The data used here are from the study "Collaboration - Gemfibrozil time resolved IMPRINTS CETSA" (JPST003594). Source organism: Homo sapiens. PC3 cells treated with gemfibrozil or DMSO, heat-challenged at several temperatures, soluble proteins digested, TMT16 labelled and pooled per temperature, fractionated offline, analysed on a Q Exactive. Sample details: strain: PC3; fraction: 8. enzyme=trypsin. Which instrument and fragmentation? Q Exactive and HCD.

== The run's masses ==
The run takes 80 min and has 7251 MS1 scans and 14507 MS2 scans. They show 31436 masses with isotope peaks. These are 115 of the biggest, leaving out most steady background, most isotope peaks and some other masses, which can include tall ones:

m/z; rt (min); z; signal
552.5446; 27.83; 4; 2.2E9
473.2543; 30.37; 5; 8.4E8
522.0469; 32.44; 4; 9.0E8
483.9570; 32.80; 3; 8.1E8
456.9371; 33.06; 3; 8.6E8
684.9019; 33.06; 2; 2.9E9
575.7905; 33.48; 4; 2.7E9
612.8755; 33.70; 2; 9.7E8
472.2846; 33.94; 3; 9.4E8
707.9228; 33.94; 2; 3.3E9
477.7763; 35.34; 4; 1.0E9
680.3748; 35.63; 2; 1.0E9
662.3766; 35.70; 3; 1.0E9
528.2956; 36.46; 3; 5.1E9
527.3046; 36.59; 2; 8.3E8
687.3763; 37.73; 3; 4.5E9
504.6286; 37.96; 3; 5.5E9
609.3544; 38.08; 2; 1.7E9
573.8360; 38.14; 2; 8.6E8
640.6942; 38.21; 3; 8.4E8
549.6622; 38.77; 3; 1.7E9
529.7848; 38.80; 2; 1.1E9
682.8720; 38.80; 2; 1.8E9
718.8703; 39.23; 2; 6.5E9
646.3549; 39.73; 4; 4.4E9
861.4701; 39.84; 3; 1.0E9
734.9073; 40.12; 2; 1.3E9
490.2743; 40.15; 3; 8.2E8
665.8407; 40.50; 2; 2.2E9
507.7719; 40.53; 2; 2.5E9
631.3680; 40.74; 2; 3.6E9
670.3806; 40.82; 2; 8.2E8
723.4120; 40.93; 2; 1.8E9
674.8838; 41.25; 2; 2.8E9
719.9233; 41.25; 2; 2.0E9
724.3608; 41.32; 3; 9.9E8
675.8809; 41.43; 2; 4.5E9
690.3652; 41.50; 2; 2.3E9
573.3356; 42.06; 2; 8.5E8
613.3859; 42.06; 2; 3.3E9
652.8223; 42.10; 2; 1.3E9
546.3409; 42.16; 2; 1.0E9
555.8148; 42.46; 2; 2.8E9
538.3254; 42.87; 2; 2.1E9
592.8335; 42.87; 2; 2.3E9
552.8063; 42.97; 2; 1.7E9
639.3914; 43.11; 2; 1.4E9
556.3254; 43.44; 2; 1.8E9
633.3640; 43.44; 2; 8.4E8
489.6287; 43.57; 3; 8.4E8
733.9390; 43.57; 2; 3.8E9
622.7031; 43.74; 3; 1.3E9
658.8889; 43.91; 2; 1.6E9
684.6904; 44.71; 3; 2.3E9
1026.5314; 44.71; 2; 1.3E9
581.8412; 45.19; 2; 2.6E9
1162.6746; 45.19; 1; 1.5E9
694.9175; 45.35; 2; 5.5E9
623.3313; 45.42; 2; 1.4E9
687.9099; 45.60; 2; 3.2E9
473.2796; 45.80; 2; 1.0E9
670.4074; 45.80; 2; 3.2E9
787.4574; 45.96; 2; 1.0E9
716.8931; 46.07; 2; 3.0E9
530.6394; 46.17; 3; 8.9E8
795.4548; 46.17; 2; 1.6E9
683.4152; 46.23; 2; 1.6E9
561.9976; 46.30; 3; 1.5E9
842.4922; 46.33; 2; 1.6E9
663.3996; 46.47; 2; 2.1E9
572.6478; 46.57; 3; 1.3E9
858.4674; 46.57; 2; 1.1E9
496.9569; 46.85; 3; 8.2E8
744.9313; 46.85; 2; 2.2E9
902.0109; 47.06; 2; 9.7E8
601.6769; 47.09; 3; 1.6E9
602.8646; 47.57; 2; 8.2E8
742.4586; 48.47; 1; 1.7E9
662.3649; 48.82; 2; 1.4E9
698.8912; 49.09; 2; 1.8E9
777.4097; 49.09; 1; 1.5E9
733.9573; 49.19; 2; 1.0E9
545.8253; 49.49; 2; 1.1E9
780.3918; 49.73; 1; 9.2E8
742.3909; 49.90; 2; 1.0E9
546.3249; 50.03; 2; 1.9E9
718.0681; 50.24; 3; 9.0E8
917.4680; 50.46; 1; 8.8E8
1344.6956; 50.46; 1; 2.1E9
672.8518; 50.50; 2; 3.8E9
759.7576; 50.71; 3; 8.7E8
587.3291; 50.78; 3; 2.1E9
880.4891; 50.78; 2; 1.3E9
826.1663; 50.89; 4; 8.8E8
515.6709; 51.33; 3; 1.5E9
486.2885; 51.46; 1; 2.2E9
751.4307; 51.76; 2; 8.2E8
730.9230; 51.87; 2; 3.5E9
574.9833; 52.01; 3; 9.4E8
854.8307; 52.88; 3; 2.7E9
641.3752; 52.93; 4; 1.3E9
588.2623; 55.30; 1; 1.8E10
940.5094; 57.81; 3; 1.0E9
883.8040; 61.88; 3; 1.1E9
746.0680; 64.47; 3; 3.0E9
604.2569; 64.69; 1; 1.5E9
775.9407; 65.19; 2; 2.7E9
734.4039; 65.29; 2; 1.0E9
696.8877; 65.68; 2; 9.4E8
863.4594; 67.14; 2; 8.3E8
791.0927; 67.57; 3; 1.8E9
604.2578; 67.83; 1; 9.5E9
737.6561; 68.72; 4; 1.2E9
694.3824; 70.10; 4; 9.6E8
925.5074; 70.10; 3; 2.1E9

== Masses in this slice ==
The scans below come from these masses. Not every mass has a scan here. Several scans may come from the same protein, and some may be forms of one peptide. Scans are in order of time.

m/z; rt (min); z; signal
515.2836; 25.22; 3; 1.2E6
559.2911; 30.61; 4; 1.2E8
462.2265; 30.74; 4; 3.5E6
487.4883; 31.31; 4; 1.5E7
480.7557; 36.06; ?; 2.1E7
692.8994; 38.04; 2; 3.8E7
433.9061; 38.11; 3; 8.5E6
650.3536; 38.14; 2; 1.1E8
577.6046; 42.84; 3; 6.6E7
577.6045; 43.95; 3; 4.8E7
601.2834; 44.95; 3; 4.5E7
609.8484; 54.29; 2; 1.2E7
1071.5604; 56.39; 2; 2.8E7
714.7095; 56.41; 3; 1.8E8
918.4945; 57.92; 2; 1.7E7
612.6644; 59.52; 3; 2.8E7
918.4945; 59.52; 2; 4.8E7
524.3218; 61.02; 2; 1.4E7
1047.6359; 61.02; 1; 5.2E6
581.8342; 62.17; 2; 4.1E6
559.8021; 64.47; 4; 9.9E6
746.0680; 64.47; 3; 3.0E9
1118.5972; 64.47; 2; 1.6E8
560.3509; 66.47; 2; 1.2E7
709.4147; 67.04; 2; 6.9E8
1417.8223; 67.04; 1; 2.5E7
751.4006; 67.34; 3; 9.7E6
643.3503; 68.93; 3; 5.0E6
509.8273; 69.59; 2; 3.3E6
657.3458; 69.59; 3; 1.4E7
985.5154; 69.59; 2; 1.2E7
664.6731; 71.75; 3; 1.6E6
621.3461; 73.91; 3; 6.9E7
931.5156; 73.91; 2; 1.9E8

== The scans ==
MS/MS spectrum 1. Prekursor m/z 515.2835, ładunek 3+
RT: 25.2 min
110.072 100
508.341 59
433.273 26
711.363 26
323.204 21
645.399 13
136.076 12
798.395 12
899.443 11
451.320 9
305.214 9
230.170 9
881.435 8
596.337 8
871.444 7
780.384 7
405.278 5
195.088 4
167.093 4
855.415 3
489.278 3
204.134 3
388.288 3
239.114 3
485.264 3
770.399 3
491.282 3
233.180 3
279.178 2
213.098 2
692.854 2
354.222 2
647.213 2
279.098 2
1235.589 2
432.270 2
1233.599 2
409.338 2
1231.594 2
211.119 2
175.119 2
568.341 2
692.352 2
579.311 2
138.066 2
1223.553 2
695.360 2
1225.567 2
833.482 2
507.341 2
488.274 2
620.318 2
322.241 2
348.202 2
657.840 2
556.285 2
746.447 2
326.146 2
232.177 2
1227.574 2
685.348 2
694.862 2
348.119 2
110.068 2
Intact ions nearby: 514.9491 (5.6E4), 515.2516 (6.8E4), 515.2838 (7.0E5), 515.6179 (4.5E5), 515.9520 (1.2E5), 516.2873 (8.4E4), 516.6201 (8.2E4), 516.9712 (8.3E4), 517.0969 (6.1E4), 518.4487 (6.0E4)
Identified fragments: y1 +K(tmtpro) 451.320 | y2 +G 508.341 | y3 +H 645.399 | y3^2 323.204 | y4 +T 746.447 | y5 +S 833.482 | y7^2 +YD 556.285 | b1 +(tmtpro)-Q 433.273 | b2 +Y 596.337 | b3 +D 711.363 | b4 +S 798.395 | b5 +T 899.443 | b2-NH3 579.311 | b4-H2O 780.384 | b5-H2O 881.435 | a1 405.278 | a2 568.341 | a4 770.399 | a5 871.444 | int(HG-CO) 167.093 | int(HG) 195.088 | int(TH-CO) 211.119 | int(TH) 239.114 | int(YD) 279.098 | int(STH) 326.146 | imm. H 110.072 | imm. Y 136.076 | cleaved tag 305.214
Best match: (tmtpro)-QYDSTHGK(tmtpro), 99%

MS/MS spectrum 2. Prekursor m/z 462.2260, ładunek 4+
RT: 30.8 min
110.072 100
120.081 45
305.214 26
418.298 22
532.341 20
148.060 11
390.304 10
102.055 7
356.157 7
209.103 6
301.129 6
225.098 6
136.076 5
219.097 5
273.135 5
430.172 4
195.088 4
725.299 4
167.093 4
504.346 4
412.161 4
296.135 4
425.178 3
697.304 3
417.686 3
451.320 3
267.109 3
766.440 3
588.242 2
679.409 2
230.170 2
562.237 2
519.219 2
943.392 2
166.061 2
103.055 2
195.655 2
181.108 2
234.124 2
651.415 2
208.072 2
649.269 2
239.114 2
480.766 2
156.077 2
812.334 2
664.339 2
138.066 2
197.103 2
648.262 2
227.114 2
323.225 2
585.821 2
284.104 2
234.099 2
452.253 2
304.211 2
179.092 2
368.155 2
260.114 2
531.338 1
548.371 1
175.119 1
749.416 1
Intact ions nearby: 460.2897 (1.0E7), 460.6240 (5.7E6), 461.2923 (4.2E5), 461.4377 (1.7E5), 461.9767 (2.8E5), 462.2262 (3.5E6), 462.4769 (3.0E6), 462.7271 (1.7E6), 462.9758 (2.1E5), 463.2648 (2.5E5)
Identified fragments: y1 +E 148.060 | y2 +A 219.097 | y3 +H 356.157 | y4 +Y 519.219 | y4^2 260.114 | y5 +E 648.262 | y8 +GTH 943.392 | b1 +(tmtpro)-L 418.298 | b2 +N 532.341 | b3 +F 679.409 | b4 +S 766.440 | b5^2 +H 452.253 | b6^2 +G 480.766 | b9^2 +THE 664.339 | b4-NH3 749.416 | a1 390.304 | a2 504.346 | a3 651.415 | int(HG-CO) 167.093 | int(HA-CO) 181.108 | int(HG) 195.088 | int(SH-CO) 197.103 | int(HA) 209.103 | int(SH) 225.098 | int(TH) 239.114 | int(HE) 267.109 | int(YH-CO) 273.135 | int(HGT) 296.135 | int(YH) 301.129 | int(THE) 368.155 | int(HEY-H2O) 412.161 | int(GTHE) 425.178 | int(HEY) 430.172 | imm. E 102.055 | imm. H 110.072 | imm. F 120.081 | imm. Y 136.076 | cleaved tag 305.214
Best match: (tmtpro)-LNFSHGTHEYHAE, 99%

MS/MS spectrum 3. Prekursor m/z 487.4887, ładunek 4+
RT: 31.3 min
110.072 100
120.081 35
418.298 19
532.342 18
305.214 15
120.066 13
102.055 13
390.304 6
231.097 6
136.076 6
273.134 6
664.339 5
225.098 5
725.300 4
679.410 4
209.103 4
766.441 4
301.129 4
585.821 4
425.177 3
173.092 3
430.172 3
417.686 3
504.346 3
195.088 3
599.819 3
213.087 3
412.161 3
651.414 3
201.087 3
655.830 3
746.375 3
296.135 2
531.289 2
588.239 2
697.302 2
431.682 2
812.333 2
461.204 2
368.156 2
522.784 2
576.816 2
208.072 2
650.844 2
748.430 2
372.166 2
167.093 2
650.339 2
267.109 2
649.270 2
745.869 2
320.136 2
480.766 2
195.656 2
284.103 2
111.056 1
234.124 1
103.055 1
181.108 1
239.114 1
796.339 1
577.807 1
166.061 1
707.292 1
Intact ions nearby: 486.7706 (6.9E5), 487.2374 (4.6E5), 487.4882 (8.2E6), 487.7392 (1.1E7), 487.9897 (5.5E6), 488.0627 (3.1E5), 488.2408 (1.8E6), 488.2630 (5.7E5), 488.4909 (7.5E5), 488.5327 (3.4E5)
Relative to scan 2, the neutral mass is about 101.05 Da heavier. Shared peaks include that scan's b1, b2, b3, b4, b6^2 and b9^2.
Identified fragments: y1 +T 120.066 | b1 +(tmtpro)-L 418.298 | b2 +N 532.342 | b3 +F 679.410 | b4 +S 766.441 | b6^2 +HG 480.766 | b7^2 +T 531.289 | b8^2 +H 599.819 | b9^2 +E 664.339 | b10^2 +Y 745.869 | y1-H2O 102.055 | y2-H2O 231.097 | b4-H2O 748.430 | b9-NH3^2 655.830 | a1 390.304 | a2 504.346 | a3 651.414 | int(HG-CO) 167.093 | int(AE-CO) 173.092 | int(HA-CO) 181.108 | int(HG) 195.088 | int(AE) 201.087 | int(HA) 209.103 | int(SH) 225.098 | int(TH) 239.114 | int(HE) 267.109 | int(YH-CO) 273.134 | int(HGT) 296.135 | int(YH) 301.129 | int(THE) 368.156 | int(FSH) 372.166 | int(HEY-H2O) 412.161 | int(GTHE) 425.177 | int(HEY) 430.172 | imm. H 110.072 | imm. F 120.081 | imm. Y 136.076 | cleaved tag 305.214 | b10^2 isotope 746.375
Best match: (tmtpro)-LNFSHGTHEYHAET, 99%

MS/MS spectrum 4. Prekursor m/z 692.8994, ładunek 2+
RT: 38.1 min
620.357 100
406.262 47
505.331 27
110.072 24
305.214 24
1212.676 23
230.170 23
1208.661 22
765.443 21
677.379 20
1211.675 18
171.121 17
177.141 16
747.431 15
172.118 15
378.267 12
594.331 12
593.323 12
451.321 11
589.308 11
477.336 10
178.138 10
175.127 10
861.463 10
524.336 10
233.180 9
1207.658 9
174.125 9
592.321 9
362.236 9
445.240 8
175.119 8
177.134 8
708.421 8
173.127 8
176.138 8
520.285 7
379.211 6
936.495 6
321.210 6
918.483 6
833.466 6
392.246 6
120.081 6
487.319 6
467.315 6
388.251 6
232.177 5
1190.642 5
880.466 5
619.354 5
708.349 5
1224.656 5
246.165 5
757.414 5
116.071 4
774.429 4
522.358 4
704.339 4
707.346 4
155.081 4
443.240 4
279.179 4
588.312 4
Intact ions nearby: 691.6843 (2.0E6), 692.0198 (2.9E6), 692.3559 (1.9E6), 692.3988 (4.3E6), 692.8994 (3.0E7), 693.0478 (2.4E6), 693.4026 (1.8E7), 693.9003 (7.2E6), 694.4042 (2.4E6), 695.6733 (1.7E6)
Identified fragments: no ion series assigned
Best match: unknown

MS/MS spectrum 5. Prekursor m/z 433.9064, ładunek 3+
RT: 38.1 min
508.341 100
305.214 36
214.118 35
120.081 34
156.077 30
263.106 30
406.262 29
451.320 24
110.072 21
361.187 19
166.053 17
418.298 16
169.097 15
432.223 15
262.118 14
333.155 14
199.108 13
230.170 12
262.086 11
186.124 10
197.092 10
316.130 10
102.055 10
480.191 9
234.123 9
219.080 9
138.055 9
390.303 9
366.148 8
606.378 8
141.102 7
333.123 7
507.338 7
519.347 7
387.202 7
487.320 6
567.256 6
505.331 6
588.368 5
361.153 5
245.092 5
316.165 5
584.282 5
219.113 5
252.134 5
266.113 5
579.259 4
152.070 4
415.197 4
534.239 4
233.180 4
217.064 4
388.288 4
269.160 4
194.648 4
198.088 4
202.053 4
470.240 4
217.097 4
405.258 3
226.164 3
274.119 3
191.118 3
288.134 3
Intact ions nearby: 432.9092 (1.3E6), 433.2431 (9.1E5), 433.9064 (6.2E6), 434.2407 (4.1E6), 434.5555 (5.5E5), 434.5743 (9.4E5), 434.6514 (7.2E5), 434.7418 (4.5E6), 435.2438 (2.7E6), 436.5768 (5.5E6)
Identified fragments: y1 +K(tmtpro) 451.320 | y1^2 226.164 | y2 +G 508.341 | b2 +VN 214.118 | b3 +F 361.187 | b4 +A 432.223 | b5 +M(ox) 579.259 | b2-NH3 197.092 | b4-NH3 415.197 | a2 186.124 | int(AM(ox)N) 333.123 | int(NFA) 333.155 | int(M(ox)NV) 361.153 | int(FAM(ox)) 366.148 | int(NFAM(ox)) 480.191 | imm. F 120.081 | cleaved tag 305.214
Best match: VNFAM(ox)NVGK(tmtpro), 99%

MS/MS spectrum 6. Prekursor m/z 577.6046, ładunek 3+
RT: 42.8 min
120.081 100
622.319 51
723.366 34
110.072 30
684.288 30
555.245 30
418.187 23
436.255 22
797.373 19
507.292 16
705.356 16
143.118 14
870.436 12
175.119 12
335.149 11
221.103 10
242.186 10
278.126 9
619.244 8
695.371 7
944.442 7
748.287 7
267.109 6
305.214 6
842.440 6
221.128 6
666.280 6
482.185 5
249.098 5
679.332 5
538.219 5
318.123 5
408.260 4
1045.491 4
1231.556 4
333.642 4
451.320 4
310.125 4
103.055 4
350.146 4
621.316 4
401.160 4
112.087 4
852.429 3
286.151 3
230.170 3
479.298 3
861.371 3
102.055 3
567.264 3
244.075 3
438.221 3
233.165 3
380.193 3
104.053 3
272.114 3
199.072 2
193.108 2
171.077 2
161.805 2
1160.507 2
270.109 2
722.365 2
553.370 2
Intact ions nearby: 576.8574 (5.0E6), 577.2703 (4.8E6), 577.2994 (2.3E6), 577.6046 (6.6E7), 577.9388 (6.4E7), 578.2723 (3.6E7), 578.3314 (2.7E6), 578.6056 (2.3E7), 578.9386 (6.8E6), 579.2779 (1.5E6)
Identified fragments: y1 +R 175.119 | y2 +C(cam) 335.149 | y3 +M(ox) 482.185 | y4 +H 619.244 | y4^2 310.125 | y5 +E 748.287 | y6 +L 861.371 | y8^2 +TF 555.245 | b1 +(tmtpro)-M 436.255 | b2 +A 507.292 | b3 +D 622.319 | b4 +T 723.366 | b5 +F 870.436 | y2-NH3 318.123 | y3-CH4SO 418.187 | y4-CH4SO^2 278.126 | y5-CH4SO 684.288 | y6-CH4SO 797.373 | y7-CH4SO 944.442 | y8-CH4SO 1045.491 | y10-CH4SO 1231.556 | b4-H2O 705.356 | b5-H2O 852.429 | a1 408.260 | a2 479.298 | a4 695.371 | a5 842.440 | int(EH-H2O) 249.098 | int(EH) 267.109 | int(LEH) 380.193 | imm. E 102.055 | imm. M 104.053 | imm. H 110.072 | imm. R-NH3 112.087 | imm. F 120.081 | cleaved tag 305.214
Best match: (tmtpro)-MADTFLEHM(ox)C(cam)R, 99%

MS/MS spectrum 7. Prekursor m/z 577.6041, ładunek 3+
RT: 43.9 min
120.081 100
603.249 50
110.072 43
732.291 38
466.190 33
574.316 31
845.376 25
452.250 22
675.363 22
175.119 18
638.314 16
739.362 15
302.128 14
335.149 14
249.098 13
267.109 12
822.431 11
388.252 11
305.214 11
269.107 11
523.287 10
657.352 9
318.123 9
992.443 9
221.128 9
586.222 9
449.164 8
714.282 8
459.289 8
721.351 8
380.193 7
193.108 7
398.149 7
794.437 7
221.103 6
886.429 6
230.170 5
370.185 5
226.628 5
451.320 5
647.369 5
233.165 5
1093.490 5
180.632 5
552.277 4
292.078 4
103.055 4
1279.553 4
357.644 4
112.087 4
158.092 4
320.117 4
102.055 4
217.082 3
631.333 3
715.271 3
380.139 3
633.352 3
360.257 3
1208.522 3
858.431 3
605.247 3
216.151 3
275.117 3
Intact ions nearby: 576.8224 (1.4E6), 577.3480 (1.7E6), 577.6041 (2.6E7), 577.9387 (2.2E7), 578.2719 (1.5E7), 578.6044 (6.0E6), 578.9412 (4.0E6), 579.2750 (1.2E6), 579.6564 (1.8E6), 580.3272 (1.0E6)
Identified fragments: y1 +R 175.119 | y2 +C(cam) 335.149 | y3 +M 466.190 | y4 +H 603.249 | y4^2 302.128 | y5 +E 732.291 | y6 +L 845.376 | y7 +F 992.443 | y8 +T 1093.490 | y9 +D 1208.522 | y10 +A 1279.553 | b1 +(tmtpro)-M(ox) 452.250 | b2 +A 523.287 | b3 +D 638.314 | b4 +T 739.362 | b5 +F 886.429 | y1-NH3 158.092 | y2-NH3 318.123 | y3-NH3 449.164 | y4-NH3 586.222 | y5-H2O 714.282 | y5-NH3 715.271 | y5-H2O^2 357.644 | b2-CH4SO 459.289 | b3-CH4SO 574.316 | b4-CH4SO 675.363 | b4-H2O 721.351 | b5-CH4SO 822.431 | a5 858.431 | int(DT) 217.082 | int(EH-H2O) 249.098 | int(EH) 267.109 | int(HM) 269.107 | int(MC(cam)) 292.078 | int(EHM-H2O) 380.139 | int(LEH) 380.193 | int(EHM) 398.149 | imm. E 102.055 | imm. H 110.072 | imm. R-NH3 112.087 | imm. F 120.081 | cleaved tag 305.214
Best match: (tmtpro)-M(ox)ADTFLEHMC(cam)R, 99%

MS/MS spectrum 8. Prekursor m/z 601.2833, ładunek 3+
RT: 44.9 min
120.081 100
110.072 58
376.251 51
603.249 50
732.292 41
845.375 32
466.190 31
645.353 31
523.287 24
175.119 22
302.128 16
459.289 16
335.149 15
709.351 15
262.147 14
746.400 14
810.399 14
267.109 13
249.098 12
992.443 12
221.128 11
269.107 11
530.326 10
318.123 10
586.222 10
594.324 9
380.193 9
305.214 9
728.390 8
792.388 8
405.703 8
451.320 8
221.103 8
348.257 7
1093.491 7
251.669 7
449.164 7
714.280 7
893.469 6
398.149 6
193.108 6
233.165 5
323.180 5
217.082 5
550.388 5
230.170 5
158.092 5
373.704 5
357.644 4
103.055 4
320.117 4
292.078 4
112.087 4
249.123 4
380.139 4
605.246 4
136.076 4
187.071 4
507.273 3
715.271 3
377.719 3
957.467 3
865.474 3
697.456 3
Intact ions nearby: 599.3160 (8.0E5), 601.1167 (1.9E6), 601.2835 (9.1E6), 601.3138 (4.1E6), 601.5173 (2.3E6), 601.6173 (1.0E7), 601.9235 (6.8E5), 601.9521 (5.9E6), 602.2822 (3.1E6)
Against scan 7, the neutral mass is about 71.04 Da heavier. Recurring here: scan 7's y2, y3, y4, y4^2, y5, y6, y7 and y8. Moved by the same mass: that scan's b1 to 523.287 (b2 here), b2 to 594.324 (b3 here), b3 to 709.351 (b4 here), b4 to 810.399 (b5 here), b5 to 957.467 (b6 here).
Identified fragments: y1 +R 175.119 | y2 +C(cam) 335.149 | y3 +M 466.190 | y4 +H 603.249 | y4^2 302.128 | y5 +E 732.292 | y6 +L 845.375 | y7 +F 992.443 | y8 +T 1093.491 | b1 +(tmtpro)-A 376.251 | b2 +M(ox) 523.287 | b3 +A 594.324 | b4 +D 709.351 | b5 +T 810.399 | b6 +F 957.467 | y1-NH3 158.092 | y2-NH3 318.123 | y3-NH3 449.164 | y4-NH3 586.222 | y5-H2O 714.280 | y5-NH3 715.271 | y5-H2O^2 357.644 | b2-CH4SO 459.289 | b3-CH4SO 530.326 | b4-CH4SO 645.353 | b5-CH4SO 746.400 | b5-H2O 792.388 | b6-CH4SO 893.469 | a1 348.257 | int(AD) 187.071 | int(DT) 217.082 | int(TF-CO) 221.128 | int(EH-H2O) 249.098 | int(TF) 249.123 | int(EH) 267.109 | int(HM) 269.107 | int(MC(cam)) 292.078 | int(EHM-H2O) 380.139 | int(LEH) 380.193 | int(EHM) 398.149 | imm. H 110.072 | imm. R-NH3 112.087 | imm. F 120.081 | cleaved tag 305.214
Best match: (tmtpro)-AM(ox)ADTFLEHMC(cam)R, 99%

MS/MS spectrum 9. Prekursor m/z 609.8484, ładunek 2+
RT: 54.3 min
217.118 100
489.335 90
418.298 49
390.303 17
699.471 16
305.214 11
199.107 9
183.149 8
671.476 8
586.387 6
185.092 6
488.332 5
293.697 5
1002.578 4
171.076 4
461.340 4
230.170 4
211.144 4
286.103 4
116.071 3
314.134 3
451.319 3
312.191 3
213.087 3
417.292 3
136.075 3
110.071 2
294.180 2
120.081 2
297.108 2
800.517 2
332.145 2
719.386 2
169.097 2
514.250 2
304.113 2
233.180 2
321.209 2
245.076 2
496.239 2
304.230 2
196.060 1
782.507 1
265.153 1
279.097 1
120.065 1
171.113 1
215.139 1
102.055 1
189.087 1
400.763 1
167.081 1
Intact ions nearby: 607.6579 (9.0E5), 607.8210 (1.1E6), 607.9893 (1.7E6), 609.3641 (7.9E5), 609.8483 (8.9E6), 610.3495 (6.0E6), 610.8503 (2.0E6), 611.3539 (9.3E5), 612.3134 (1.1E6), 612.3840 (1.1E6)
Identified fragments: y1 +T 120.065 | y2 +P 217.118 | y3 +D 332.145 | b1 +(tmtpro)-L 418.298 | b2 +A 489.335 | b3 +P 586.387 | b4 +I 699.471 | b5 +T 800.517 | b7 +SD 1002.578 | y1-H2O 102.055 | y2-H2O 199.107 | y3-H2O 314.134 | b5-H2O 782.507 | a1 390.303 | a2 461.340 | a4 671.476 | int(AP) 169.097 | int(TS-H2O) 171.076 | int(PI-CO) 183.149 | int(DP-CO) 185.092 | int(TS) 189.087 | int(PI) 211.144 | int(DP) 213.087 | int(IT) 215.139 | int(TSD-H2O) 286.103 | int(PIT-H2O) 294.180 | int(TSD) 304.113 | int(PIT) 312.191 | int(PITSD) 514.250 | cleaved tag 305.214
Best match: (tmtpro)-LAPITSDPT, 99%

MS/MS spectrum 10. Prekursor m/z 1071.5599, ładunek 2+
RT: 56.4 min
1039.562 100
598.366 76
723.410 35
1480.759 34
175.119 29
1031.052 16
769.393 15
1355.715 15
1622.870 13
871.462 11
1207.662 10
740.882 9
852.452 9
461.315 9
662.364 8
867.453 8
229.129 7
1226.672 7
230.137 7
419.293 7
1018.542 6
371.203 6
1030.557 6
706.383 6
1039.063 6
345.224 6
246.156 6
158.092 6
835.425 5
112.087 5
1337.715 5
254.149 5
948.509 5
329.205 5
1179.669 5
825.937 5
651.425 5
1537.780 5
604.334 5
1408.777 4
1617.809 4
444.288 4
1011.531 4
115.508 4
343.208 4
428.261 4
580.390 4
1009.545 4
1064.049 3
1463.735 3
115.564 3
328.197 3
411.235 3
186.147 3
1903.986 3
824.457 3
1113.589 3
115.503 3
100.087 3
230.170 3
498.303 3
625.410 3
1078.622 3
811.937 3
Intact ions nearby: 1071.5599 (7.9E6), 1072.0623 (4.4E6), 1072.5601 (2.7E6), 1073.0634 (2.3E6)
Identified fragments: y1 +R 175.119 | y2 +A 246.156 | y3 +V 345.224 | y6 +GIM(ox) 662.364 | b1 +(tmtpro)-R 461.315 | b3 +FD 723.410 | b4 +E 852.452 | b6 +IL 1078.622 | b7 +E 1207.662 | b10 +ASD 1480.759 | b10^2 740.882 | b11 +G 1537.780 | b11^2 769.393 | b12^2 +I 825.937 | y1-NH3 158.092 | y2-NH3 229.129 | y3-NH3 328.197 | y4-CH4SO 428.261 | y6-CH4SO 598.366 | y9-CH4SO 871.462 | y11-CH4SO 1113.589 | y12-CH4SO 1226.672 | y13-CH4SO 1355.715 | y15-CH4SO 1617.809 | b3-NH3 706.383 | b4-NH3 835.425 | b5-NH3 948.509 | b10-NH3 1463.735 | a2 580.390 | a4 824.457 | a7 1179.669 | precursor-CH4SO^2 1039.562 | imm. R-NH3 112.087
Best match: (tmtpro)-RFDEILEASDGIM(ox)VAR, 99%

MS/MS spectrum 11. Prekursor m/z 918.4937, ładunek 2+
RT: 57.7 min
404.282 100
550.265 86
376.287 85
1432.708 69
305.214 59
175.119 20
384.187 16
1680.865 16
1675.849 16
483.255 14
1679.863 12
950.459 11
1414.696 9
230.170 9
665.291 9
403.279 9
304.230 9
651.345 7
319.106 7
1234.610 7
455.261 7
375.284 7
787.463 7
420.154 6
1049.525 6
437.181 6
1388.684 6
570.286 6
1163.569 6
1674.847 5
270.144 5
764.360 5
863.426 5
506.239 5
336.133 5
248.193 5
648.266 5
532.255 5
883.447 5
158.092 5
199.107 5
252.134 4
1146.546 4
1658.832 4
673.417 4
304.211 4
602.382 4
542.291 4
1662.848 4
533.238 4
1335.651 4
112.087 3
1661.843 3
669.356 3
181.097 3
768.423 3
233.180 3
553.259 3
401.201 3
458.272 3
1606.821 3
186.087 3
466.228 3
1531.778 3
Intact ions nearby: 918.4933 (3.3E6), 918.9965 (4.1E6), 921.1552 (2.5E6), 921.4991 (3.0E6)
Identified fragments: no ion series assigned
Best match: unassigned

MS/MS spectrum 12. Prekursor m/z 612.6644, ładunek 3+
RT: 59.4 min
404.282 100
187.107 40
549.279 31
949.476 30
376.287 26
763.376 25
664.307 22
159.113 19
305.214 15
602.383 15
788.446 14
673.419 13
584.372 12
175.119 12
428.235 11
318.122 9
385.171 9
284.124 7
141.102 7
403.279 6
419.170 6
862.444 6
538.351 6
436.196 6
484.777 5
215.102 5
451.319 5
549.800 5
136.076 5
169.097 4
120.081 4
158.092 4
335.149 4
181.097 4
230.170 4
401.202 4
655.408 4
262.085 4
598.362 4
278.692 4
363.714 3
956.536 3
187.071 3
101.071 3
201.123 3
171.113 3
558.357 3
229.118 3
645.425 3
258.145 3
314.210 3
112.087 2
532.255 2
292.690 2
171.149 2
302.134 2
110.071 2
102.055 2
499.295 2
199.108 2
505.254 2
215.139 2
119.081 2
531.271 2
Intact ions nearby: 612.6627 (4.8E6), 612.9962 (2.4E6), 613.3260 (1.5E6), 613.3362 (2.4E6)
Identified fragments: y1 +R 175.119 | y2 +C(cam) 335.149 | y3 +T 436.196 | y4 +L 549.279 | y5 +D 664.307 | y6 +V 763.376 | y7 +V 862.444 | y8 +S 949.476 | b1 +(tmtpro)-V 404.282 | b3 +PT 602.383 | b4 +A 673.419 | b5 +N(deam) 788.446 | y1-NH3 158.092 | y2-NH3 318.122 | y3-NH3 419.170 | y4-H2O 531.271 | y4-NH3 532.255 | b3-H2O 584.372 | b4-H2O 655.408 | b7-H2O 956.536 | a1 376.287 | a4 645.425 | int(VS-CO) 159.113 | int(VS-H2O) 169.097 | int(PT-CO) 171.113 | int(PT-H2O) 181.097 | int(AN(deam)) 187.071 | int(VS) 187.107 | int(PT) 199.108 | int(DL-CO) 201.123 | int(N(deam)V) 215.102 | int(LT) 215.139 | int(DL) 229.118 | int(TC(cam)) 262.085 | int(N(deam)VS-H2O) 284.124 | int(N(deam)VS) 302.134 | int(PTAN(deam)) 385.171 | int(N(deam)VSV) 401.202 | imm. R-NH3 112.087 | cleaved tag 305.214
Best match: (tmtpro)-VPTAN(deam)VSVVDLTC(cam)R, 99%

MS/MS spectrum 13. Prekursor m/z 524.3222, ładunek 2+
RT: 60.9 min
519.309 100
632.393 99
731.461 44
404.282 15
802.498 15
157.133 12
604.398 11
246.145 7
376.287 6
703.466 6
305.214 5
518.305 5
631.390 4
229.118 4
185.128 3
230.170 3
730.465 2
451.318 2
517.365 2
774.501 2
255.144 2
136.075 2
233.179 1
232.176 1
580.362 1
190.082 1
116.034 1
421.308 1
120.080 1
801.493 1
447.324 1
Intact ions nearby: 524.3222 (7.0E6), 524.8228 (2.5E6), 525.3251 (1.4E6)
Identified fragments: y2 +IN 246.145 | b1 +(tmtpro)-V 404.282 | b2 +D 519.309 | b3 +I 632.393 | b4 +V 731.461 | b5 +A 802.498 | y1-NH3 116.034 | y2-NH3 229.118 | a1 376.287 | a3 604.398 | a4 703.466 | a5 774.501 | int(AI-CO) 157.133 | int(AI) 185.128 | cleaved tag 305.214
Best match: (tmtpro)-VDIVAIN, 95%

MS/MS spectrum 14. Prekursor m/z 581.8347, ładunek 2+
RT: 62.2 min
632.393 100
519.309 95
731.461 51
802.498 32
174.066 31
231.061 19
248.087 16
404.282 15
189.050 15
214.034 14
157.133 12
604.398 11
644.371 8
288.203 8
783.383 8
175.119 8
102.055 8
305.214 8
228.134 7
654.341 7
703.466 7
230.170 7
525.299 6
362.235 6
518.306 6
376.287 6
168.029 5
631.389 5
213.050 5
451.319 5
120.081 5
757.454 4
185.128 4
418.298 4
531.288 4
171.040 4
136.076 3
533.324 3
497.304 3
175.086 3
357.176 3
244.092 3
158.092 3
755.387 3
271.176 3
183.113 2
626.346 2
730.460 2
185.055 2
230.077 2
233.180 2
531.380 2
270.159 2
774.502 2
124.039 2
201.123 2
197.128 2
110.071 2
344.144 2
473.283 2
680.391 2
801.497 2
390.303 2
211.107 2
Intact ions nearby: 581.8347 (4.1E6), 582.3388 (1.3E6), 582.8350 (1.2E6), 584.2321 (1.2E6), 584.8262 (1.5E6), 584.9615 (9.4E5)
Relative to scan 13, this peptide measures about 115.03 Da heavier. The peaks in common include scan 13's b1, b2, b3, b4 and b5.
Identified fragments: y2 +ND 248.087 | b1 +(tmtpro)-V 404.282 | b2 +D 519.309 | b3 +I 632.393 | b4 +V 731.461 | b5 +A 802.498 | y2-H2O 230.077 | y2-NH3 231.061 | y3-NH3 344.144 | y6-H2O 626.346 | a1 376.287 | a3 604.398 | a4 703.466 | a5 774.502 | int(AI-CO) 157.133 | int(AI) 185.128 | int(IN) 228.134 | cleaved tag 305.214
Best match: (tmtpro)-VDIVAIND, 99%

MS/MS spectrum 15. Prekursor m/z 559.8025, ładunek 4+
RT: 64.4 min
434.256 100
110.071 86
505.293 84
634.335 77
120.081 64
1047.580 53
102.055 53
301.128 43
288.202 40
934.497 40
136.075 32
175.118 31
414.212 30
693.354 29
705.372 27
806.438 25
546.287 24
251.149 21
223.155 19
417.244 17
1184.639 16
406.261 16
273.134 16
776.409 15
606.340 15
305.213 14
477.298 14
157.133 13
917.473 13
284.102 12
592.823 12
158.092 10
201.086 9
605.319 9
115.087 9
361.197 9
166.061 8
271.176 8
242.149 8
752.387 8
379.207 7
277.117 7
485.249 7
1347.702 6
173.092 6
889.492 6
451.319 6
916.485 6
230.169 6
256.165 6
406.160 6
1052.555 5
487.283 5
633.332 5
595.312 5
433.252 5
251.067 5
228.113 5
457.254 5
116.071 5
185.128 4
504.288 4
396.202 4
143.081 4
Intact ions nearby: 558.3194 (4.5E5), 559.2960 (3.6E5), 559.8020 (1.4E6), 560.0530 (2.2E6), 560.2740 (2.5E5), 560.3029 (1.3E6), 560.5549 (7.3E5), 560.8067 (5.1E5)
Identified fragments: y1 +R 175.118 | y2 +L 288.202 | y3 +E 417.244 | y4 +E 546.287 | y5 +F 693.354 | y6 +L 806.438 | y7 +Q 934.497 | y8 +L 1047.580 | y9 +H 1184.639 | y9^2 592.823 | y10 +Y 1347.702 | b1 +(tmtpro)-E 434.256 | b2 +A 505.293 | b3 +E 634.335 | b4 +A 705.372 | b5 +A 776.409 | b6 +I 889.492 | b7 +Y 1052.555 | b8^2 +H 595.312 | y1-NH3 158.092 | y2-NH3 271.176 | y7-H2O 916.485 | y7-NH3 917.473 | b2-H2O 487.283 | a1 406.261 | a2 477.298 | a3 606.340 | int(AA-CO) 115.087 | int(AA) 143.081 | int(AI-CO) 157.133 | int(AE-CO) 173.092 | int(AI) 185.128 | int(AE) 201.086 | int(HL-CO) 223.155 | int(LQ) 242.149 | int(HL) 251.149 | int(AAI) 256.165 | int(YH-CO) 273.134 | int(FE) 277.117 | int(YH) 301.128 | int(HLQ) 379.207 | int(FEE) 406.160 | int(IYH) 414.212 | int(AIYH) 485.249 | imm. E 102.055 | imm. H 110.071 | imm. F 120.081 | imm. Y 136.075 | cleaved tag 305.213
Best match: (tmtpro)-EAEAAIYHLQLFEELR, 99%

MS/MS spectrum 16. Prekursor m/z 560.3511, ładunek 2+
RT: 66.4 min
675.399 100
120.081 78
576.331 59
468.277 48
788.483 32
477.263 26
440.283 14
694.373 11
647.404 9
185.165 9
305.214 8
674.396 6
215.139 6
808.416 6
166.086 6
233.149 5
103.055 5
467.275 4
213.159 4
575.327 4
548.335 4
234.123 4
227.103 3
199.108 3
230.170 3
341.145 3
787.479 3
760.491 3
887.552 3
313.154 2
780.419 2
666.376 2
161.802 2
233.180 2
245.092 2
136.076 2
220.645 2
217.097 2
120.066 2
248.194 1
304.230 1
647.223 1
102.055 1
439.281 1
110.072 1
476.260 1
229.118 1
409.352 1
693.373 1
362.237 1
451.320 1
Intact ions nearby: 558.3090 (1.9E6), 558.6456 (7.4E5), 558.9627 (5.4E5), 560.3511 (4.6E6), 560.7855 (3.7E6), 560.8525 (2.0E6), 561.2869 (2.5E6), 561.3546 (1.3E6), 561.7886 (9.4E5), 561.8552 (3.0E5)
Identified fragments: y1 +T 120.066 | y2 +L 233.149 | b1 +(tmtpro)-G 362.237 | b2 +D 477.263 | b3 +V 576.331 | b4 +V 675.399 | b5 +I 788.483 | b6 +V 887.552 | y1-H2O 102.055 | y2-H2O 215.139 | a3 548.335 | a4 647.404 | a5 760.491 | int(VI-CO) 185.165 | int(VI) 213.159 | cleaved tag 305.214
Best match: (tmtpro)-GDVVIVLT, 99%

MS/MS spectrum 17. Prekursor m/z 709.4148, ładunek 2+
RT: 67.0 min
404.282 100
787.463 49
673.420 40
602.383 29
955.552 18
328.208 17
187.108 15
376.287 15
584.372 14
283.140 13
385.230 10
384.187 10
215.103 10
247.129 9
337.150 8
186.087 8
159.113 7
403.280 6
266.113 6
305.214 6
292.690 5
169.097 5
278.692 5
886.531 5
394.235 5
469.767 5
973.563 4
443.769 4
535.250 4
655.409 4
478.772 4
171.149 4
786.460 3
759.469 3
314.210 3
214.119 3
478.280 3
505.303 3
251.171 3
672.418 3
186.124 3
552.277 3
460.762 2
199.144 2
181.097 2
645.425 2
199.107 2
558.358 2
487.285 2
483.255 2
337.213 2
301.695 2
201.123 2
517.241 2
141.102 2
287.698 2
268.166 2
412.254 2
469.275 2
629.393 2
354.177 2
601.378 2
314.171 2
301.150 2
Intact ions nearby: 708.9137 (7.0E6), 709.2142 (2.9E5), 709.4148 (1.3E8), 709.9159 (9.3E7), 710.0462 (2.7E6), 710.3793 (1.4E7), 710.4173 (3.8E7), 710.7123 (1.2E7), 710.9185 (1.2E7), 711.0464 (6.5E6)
Against scan 12, the neutral mass is about 418.16 Da lighter. Shared peaks include scan 12's b1, b3 and b4.
Identified fragments: y2 +DL 247.129 | b1 +(tmtpro)-V 404.282 | b3 +PT 602.383 | b4 +A 673.420 | b5 +N 787.463 | b6 +V 886.531 | b7 +S 973.563 | b3-H2O 584.372 | b4-H2O 655.409 | b7-H2O 955.552 | a1 376.287 | a4 645.425 | a5 759.469 | int(VS-CO) 159.113 | int(VS-H2O) 169.097 | int(VV-CO) 171.149 | int(PT-H2O) 181.097 | int(AN) 186.087 | int(NV-CO) 186.124 | int(VS) 187.108 | int(PT) 199.107 | int(VV) 199.144 | int(NV) 214.119 | int(VD) 215.103 | int(NVS-H2O) 283.140 | int(NVS) 301.150 | int(VVD) 314.171 | int(PTAN) 384.187 | int(PTANV) 483.255 | cleaved tag 305.214
Best match: (tmtpro)-VPTANVSVVDL, 99%

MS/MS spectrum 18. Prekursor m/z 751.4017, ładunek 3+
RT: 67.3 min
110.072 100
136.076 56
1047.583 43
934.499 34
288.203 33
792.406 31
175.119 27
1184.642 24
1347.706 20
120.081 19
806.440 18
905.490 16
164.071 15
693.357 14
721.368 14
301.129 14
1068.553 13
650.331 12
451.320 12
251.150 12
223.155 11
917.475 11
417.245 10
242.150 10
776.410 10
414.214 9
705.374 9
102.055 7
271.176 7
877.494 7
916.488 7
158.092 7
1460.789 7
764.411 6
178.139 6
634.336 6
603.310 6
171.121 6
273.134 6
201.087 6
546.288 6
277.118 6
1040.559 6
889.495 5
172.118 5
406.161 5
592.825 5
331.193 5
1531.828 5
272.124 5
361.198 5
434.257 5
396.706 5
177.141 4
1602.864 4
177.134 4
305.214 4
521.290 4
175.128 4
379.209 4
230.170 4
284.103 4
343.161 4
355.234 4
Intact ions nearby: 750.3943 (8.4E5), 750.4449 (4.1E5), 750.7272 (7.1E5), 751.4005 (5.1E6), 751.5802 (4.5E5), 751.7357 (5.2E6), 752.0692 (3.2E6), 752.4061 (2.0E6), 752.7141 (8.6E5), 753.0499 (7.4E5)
Identified fragments: no ion series assigned
Best match: not identified

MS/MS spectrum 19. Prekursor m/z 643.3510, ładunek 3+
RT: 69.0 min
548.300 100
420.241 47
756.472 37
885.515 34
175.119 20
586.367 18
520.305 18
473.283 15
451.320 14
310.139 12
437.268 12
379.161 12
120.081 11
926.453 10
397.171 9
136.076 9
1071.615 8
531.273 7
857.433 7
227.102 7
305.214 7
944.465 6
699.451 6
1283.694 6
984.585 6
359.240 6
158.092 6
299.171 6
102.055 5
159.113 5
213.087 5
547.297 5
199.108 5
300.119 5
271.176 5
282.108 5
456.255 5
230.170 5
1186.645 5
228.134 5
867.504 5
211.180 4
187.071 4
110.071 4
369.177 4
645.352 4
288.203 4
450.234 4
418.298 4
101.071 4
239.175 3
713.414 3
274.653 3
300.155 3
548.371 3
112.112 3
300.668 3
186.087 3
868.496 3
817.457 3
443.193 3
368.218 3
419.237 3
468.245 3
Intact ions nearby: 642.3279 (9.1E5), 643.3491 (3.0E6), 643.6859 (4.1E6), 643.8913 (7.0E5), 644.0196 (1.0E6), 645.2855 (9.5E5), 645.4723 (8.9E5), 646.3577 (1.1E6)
Identified fragments: no ion series assigned
Best match: none found

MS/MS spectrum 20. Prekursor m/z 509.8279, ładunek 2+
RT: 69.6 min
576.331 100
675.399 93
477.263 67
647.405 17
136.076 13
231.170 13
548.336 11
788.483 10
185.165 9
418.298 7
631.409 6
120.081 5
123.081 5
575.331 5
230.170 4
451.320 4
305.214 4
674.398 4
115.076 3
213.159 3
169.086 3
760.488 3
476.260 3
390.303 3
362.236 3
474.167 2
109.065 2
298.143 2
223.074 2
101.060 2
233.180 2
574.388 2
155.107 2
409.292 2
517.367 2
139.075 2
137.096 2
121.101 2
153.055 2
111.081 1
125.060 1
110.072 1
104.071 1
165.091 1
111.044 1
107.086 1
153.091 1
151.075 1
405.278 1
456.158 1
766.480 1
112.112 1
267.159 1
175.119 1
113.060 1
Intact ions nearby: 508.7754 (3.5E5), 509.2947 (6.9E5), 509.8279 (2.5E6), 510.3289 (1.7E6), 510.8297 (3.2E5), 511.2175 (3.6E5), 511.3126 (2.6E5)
Relative to scan 16, the neutral mass is about 101.05 Da lighter. The peaks in common include that scan's b1, b2, b3, b4 and b5.
Identified fragments: y2 +VL 231.170 | b1 +(tmtpro)-G 362.236 | b2 +D 477.263 | b3 +V 576.331 | b4 +V 675.399 | b5 +I 788.483 | y2-H2O 213.159 | a3 548.336 | a4 647.405 | a5 760.488 | cleaved tag 305.214
Best match: (tmtpro)-GDVVIVL, 90%

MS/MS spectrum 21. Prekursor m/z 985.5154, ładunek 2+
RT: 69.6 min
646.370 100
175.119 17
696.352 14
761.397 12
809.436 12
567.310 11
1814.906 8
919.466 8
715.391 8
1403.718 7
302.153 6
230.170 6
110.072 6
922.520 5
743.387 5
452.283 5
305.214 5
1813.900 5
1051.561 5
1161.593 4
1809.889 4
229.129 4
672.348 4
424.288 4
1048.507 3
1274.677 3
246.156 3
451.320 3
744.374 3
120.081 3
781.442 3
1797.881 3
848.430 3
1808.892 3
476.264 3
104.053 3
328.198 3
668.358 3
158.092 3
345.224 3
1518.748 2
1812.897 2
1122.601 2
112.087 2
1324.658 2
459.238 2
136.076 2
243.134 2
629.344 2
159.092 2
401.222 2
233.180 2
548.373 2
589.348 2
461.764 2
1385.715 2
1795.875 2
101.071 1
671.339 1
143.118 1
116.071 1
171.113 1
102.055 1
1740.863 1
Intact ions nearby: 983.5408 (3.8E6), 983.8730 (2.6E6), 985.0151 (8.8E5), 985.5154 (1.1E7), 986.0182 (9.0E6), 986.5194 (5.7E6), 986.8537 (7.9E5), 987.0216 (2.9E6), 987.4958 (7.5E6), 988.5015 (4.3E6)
Against scan 10, this peptide measures about 172.09 Da lighter. Shared peaks include that scan's y1, y2 and y3.
Identified fragments: y1 +R 175.119 | y2 +A 246.156 | y3 +V 345.224 | y4 +M 476.264 | y5 +I 589.348 | y6 +G 646.370 | y7 +D 761.397 | y8 +S 848.430 | y9 +A 919.466 | y10 +E 1048.507 | y11 +L 1161.593 | y12 +I 1274.677 | y13 +E 1403.718 | y14 +D 1518.748 | b1 +(tmtpro)-F 452.283 | b2 +D 567.310 | b3 +E 696.352 | b4 +I 809.436 | b5 +L 922.520 | b6 +E 1051.561 | b7 +A 1122.601 | b9 +SD 1324.658 | y1-NH3 158.092 | y2-NH3 229.129 | y3-NH3 328.198 | y4-NH3 459.238 | y6-NH3 629.344 | y7-H2O 743.387 | y7-NH3 744.374 | y13-H2O 1385.715 | a1 424.288 | a3 668.358 | a4 781.442 | int(GI-CO) 143.118 | int(GI) 171.113 | int(EI) 243.134 | int(GIM) 302.153 | int(GIMV) 401.222 | imm. E 102.055 | imm. M 104.053 | imm. R-NH3 112.087 | imm. F 120.081 | cleaved tag 305.214
Best match: (tmtpro)-FDEILEASDGIMVAR, 99%

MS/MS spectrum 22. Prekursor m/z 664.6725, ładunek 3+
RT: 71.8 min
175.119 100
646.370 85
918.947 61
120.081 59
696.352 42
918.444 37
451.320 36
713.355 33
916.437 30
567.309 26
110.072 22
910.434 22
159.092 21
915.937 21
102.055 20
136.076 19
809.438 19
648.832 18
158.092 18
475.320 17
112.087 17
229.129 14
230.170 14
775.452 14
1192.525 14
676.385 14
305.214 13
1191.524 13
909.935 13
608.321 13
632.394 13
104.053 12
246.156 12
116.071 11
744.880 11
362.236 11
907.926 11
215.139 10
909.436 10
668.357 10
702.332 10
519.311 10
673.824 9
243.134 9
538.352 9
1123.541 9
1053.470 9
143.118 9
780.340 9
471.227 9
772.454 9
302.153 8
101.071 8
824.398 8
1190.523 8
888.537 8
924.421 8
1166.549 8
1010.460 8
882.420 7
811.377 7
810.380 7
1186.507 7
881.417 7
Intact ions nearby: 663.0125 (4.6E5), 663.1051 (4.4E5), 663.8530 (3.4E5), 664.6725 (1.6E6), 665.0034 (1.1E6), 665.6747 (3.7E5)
Against scan 21, the neutral mass is about 21.98 Da heavier. Recurring here: that scan's b2, b3, b4, y1, y2 and y6.
Identified fragments: y1 +R 175.119 | y2 +A 246.156 | y6 646.370 | y9^2 +ASD(na) 471.227 | y12^2 +ILE 648.832 | y13^2 +E 713.355 | b2 +(tmtpro)-FD 567.309 | b3 +E 696.352 | b4 +I 809.438 | y1-NH3 158.092 | y2-NH3 229.129 | y9-NH3 924.421 | y10-NH3 1053.470 | y11-NH3 1166.549 | a3 668.357 | int(EI-CO) 215.139 | int(EI) 243.134 | int(GIM) 302.153 | imm. E 102.055 | imm. M 104.053 | imm. R-NH3 112.087 | imm. F 120.081 | cleaved tag 305.214
Best match: (tmtpro)-FDEILEASDGIMVAR + a sodium ion in place of a proton (+21.982 Da) (site open), 90%

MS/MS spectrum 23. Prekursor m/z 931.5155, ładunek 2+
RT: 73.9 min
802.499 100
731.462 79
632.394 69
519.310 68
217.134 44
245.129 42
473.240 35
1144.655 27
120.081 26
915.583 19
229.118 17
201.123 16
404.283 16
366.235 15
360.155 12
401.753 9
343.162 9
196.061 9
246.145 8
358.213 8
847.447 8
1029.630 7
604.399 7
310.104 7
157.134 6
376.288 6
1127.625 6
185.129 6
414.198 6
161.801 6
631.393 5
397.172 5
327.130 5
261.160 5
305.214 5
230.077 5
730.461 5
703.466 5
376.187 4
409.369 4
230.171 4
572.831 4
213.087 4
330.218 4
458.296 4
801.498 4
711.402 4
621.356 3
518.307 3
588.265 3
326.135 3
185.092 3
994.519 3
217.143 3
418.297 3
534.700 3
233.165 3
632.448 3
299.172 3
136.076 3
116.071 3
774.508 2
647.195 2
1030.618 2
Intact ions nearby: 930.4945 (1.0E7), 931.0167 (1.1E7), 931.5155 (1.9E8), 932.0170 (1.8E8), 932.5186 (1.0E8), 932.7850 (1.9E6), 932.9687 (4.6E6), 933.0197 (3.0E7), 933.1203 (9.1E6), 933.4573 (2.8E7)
Compared with scan 14, this peptide measures about 699.36 Da heavier. Shared peaks include that scan's b1, b2, b3, b4 and b5.
Identified fragments: y2 +LN 246.145 | b1 +(tmtpro)-V 404.283 | b2 +D 519.310 | b3 +I 632.394 | b4 +V 731.462 | b5 +A 802.499 | b6 +I 915.583 | b7 +N 1029.630 | b8 +D 1144.655 | y2-NH3 229.118 | y3-H2O 343.162 | b8-NH3 1127.625 | a1 376.288 | a3 604.399 | a4 703.466 | a5 774.508 | int(AI-CO) 157.134 | int(DP-CO) 185.092 | int(AI) 185.129 | int(DP) 213.087 | int(PF-CO) 217.134 | int(ND) 230.077 | int(FI-CO) 233.165 | int(PF) 245.129 | int(FI) 261.160 | int(AIN) 299.172 | int(NDP) 327.130 | int(PFI) 358.213 | int(DPF) 360.155 | int(FID) 376.187 | int(AIND) 414.198 | int(DPFI) 473.240 | imm. F 120.081 | cleaved tag 305.214
Best match: (tmtpro)-VDIVAINDPFIDLN, 99%

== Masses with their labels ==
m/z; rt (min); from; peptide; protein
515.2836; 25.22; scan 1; (tmtpro)-QYDSTHGK(tmtpro); GAPDH
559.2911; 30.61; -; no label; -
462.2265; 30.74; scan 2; (tmtpro)-LNFSHGTHEYHAE; PKM
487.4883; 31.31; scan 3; (tmtpro)-LNFSHGTHEYHAET; PKM
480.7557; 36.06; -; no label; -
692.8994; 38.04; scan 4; no label; -
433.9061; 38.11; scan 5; VNFAM(ox)NVGK(tmtpro); PKM
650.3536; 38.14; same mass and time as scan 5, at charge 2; VNFAM(ox)NVGK(tmtpro); PKM
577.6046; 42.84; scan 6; (tmtpro)-MADTFLEHM(ox)C(cam)R; PKM
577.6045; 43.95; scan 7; (tmtpro)-M(ox)ADTFLEHMC(cam)R; PKM
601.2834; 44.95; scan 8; (tmtpro)-AM(ox)ADTFLEHMC(cam)R; PKM
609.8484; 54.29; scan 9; (tmtpro)-LAPITSDPT; PKM
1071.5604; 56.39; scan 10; (tmtpro)-RFDEILEASDGIM(ox)VAR; PKM
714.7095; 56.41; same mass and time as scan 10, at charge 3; (tmtpro)-RFDEILEASDGIM(ox)VAR; PKM
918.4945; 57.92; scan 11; no label; -
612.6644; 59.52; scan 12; (tmtpro)-VPTAN(deam)VSVVDLTC(cam)R; GAPDH
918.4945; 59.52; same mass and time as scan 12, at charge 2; (tmtpro)-VPTAN(deam)VSVVDLTC(cam)R; GAPDH
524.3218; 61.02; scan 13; (tmtpro)-VDIVAIN; GAPDH
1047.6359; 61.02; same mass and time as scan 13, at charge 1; (tmtpro)-VDIVAIN; GAPDH
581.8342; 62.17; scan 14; (tmtpro)-VDIVAIND; GAPDH
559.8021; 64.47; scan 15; (tmtpro)-EAEAAIYHLQLFEELR; PKM
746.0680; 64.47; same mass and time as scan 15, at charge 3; (tmtpro)-EAEAAIYHLQLFEELR; PKM
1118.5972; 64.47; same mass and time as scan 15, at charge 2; (tmtpro)-EAEAAIYHLQLFEELR; PKM
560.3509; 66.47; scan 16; (tmtpro)-GDVVIVLT; PKM
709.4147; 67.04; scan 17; (tmtpro)-VPTANVSVVDL; GAPDH
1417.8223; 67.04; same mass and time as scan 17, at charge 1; (tmtpro)-VPTANVSVVDL; GAPDH
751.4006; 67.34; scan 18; no label; -
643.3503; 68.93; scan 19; no label; -
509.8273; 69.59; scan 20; (tmtpro)-GDVVIVL; PKM (or a close relative)
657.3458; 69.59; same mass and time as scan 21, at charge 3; (tmtpro)-FDEILEASDGIMVAR; PKM
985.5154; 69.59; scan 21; (tmtpro)-FDEILEASDGIMVAR; PKM
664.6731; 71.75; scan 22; (tmtpro)-FDEILEASDGIMVAR + a sodium ion in place of a proton (+21.982 Da) (site open); PKM
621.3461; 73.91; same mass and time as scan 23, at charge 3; (tmtpro)-VDIVAINDPFIDLN; GAPDH
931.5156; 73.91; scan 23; (tmtpro)-VDIVAINDPFIDLN; GAPDH

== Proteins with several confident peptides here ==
- Scans 1, 12, 13, 14, 17 and 23: 6 peptides of Glyceraldehyde-3-phosphate dehydrogenase (GAPDH, P04406). These scans cover residues 28-41, 48-55 and 235-248 of its 335 residues.
- Scans 2, 3, 5, 6, 7, 8, 9, 10, 15, 16, 20, 21 and 22: 11 peptides of Pyruvate kinase PKM (PKM, P14618). These scans cover residues 21-32, 74-87, 279-294, 384-399, 401-409, 490-498 and 506-513 of its 531 residues. 1 of the peptides could also come from a close relative.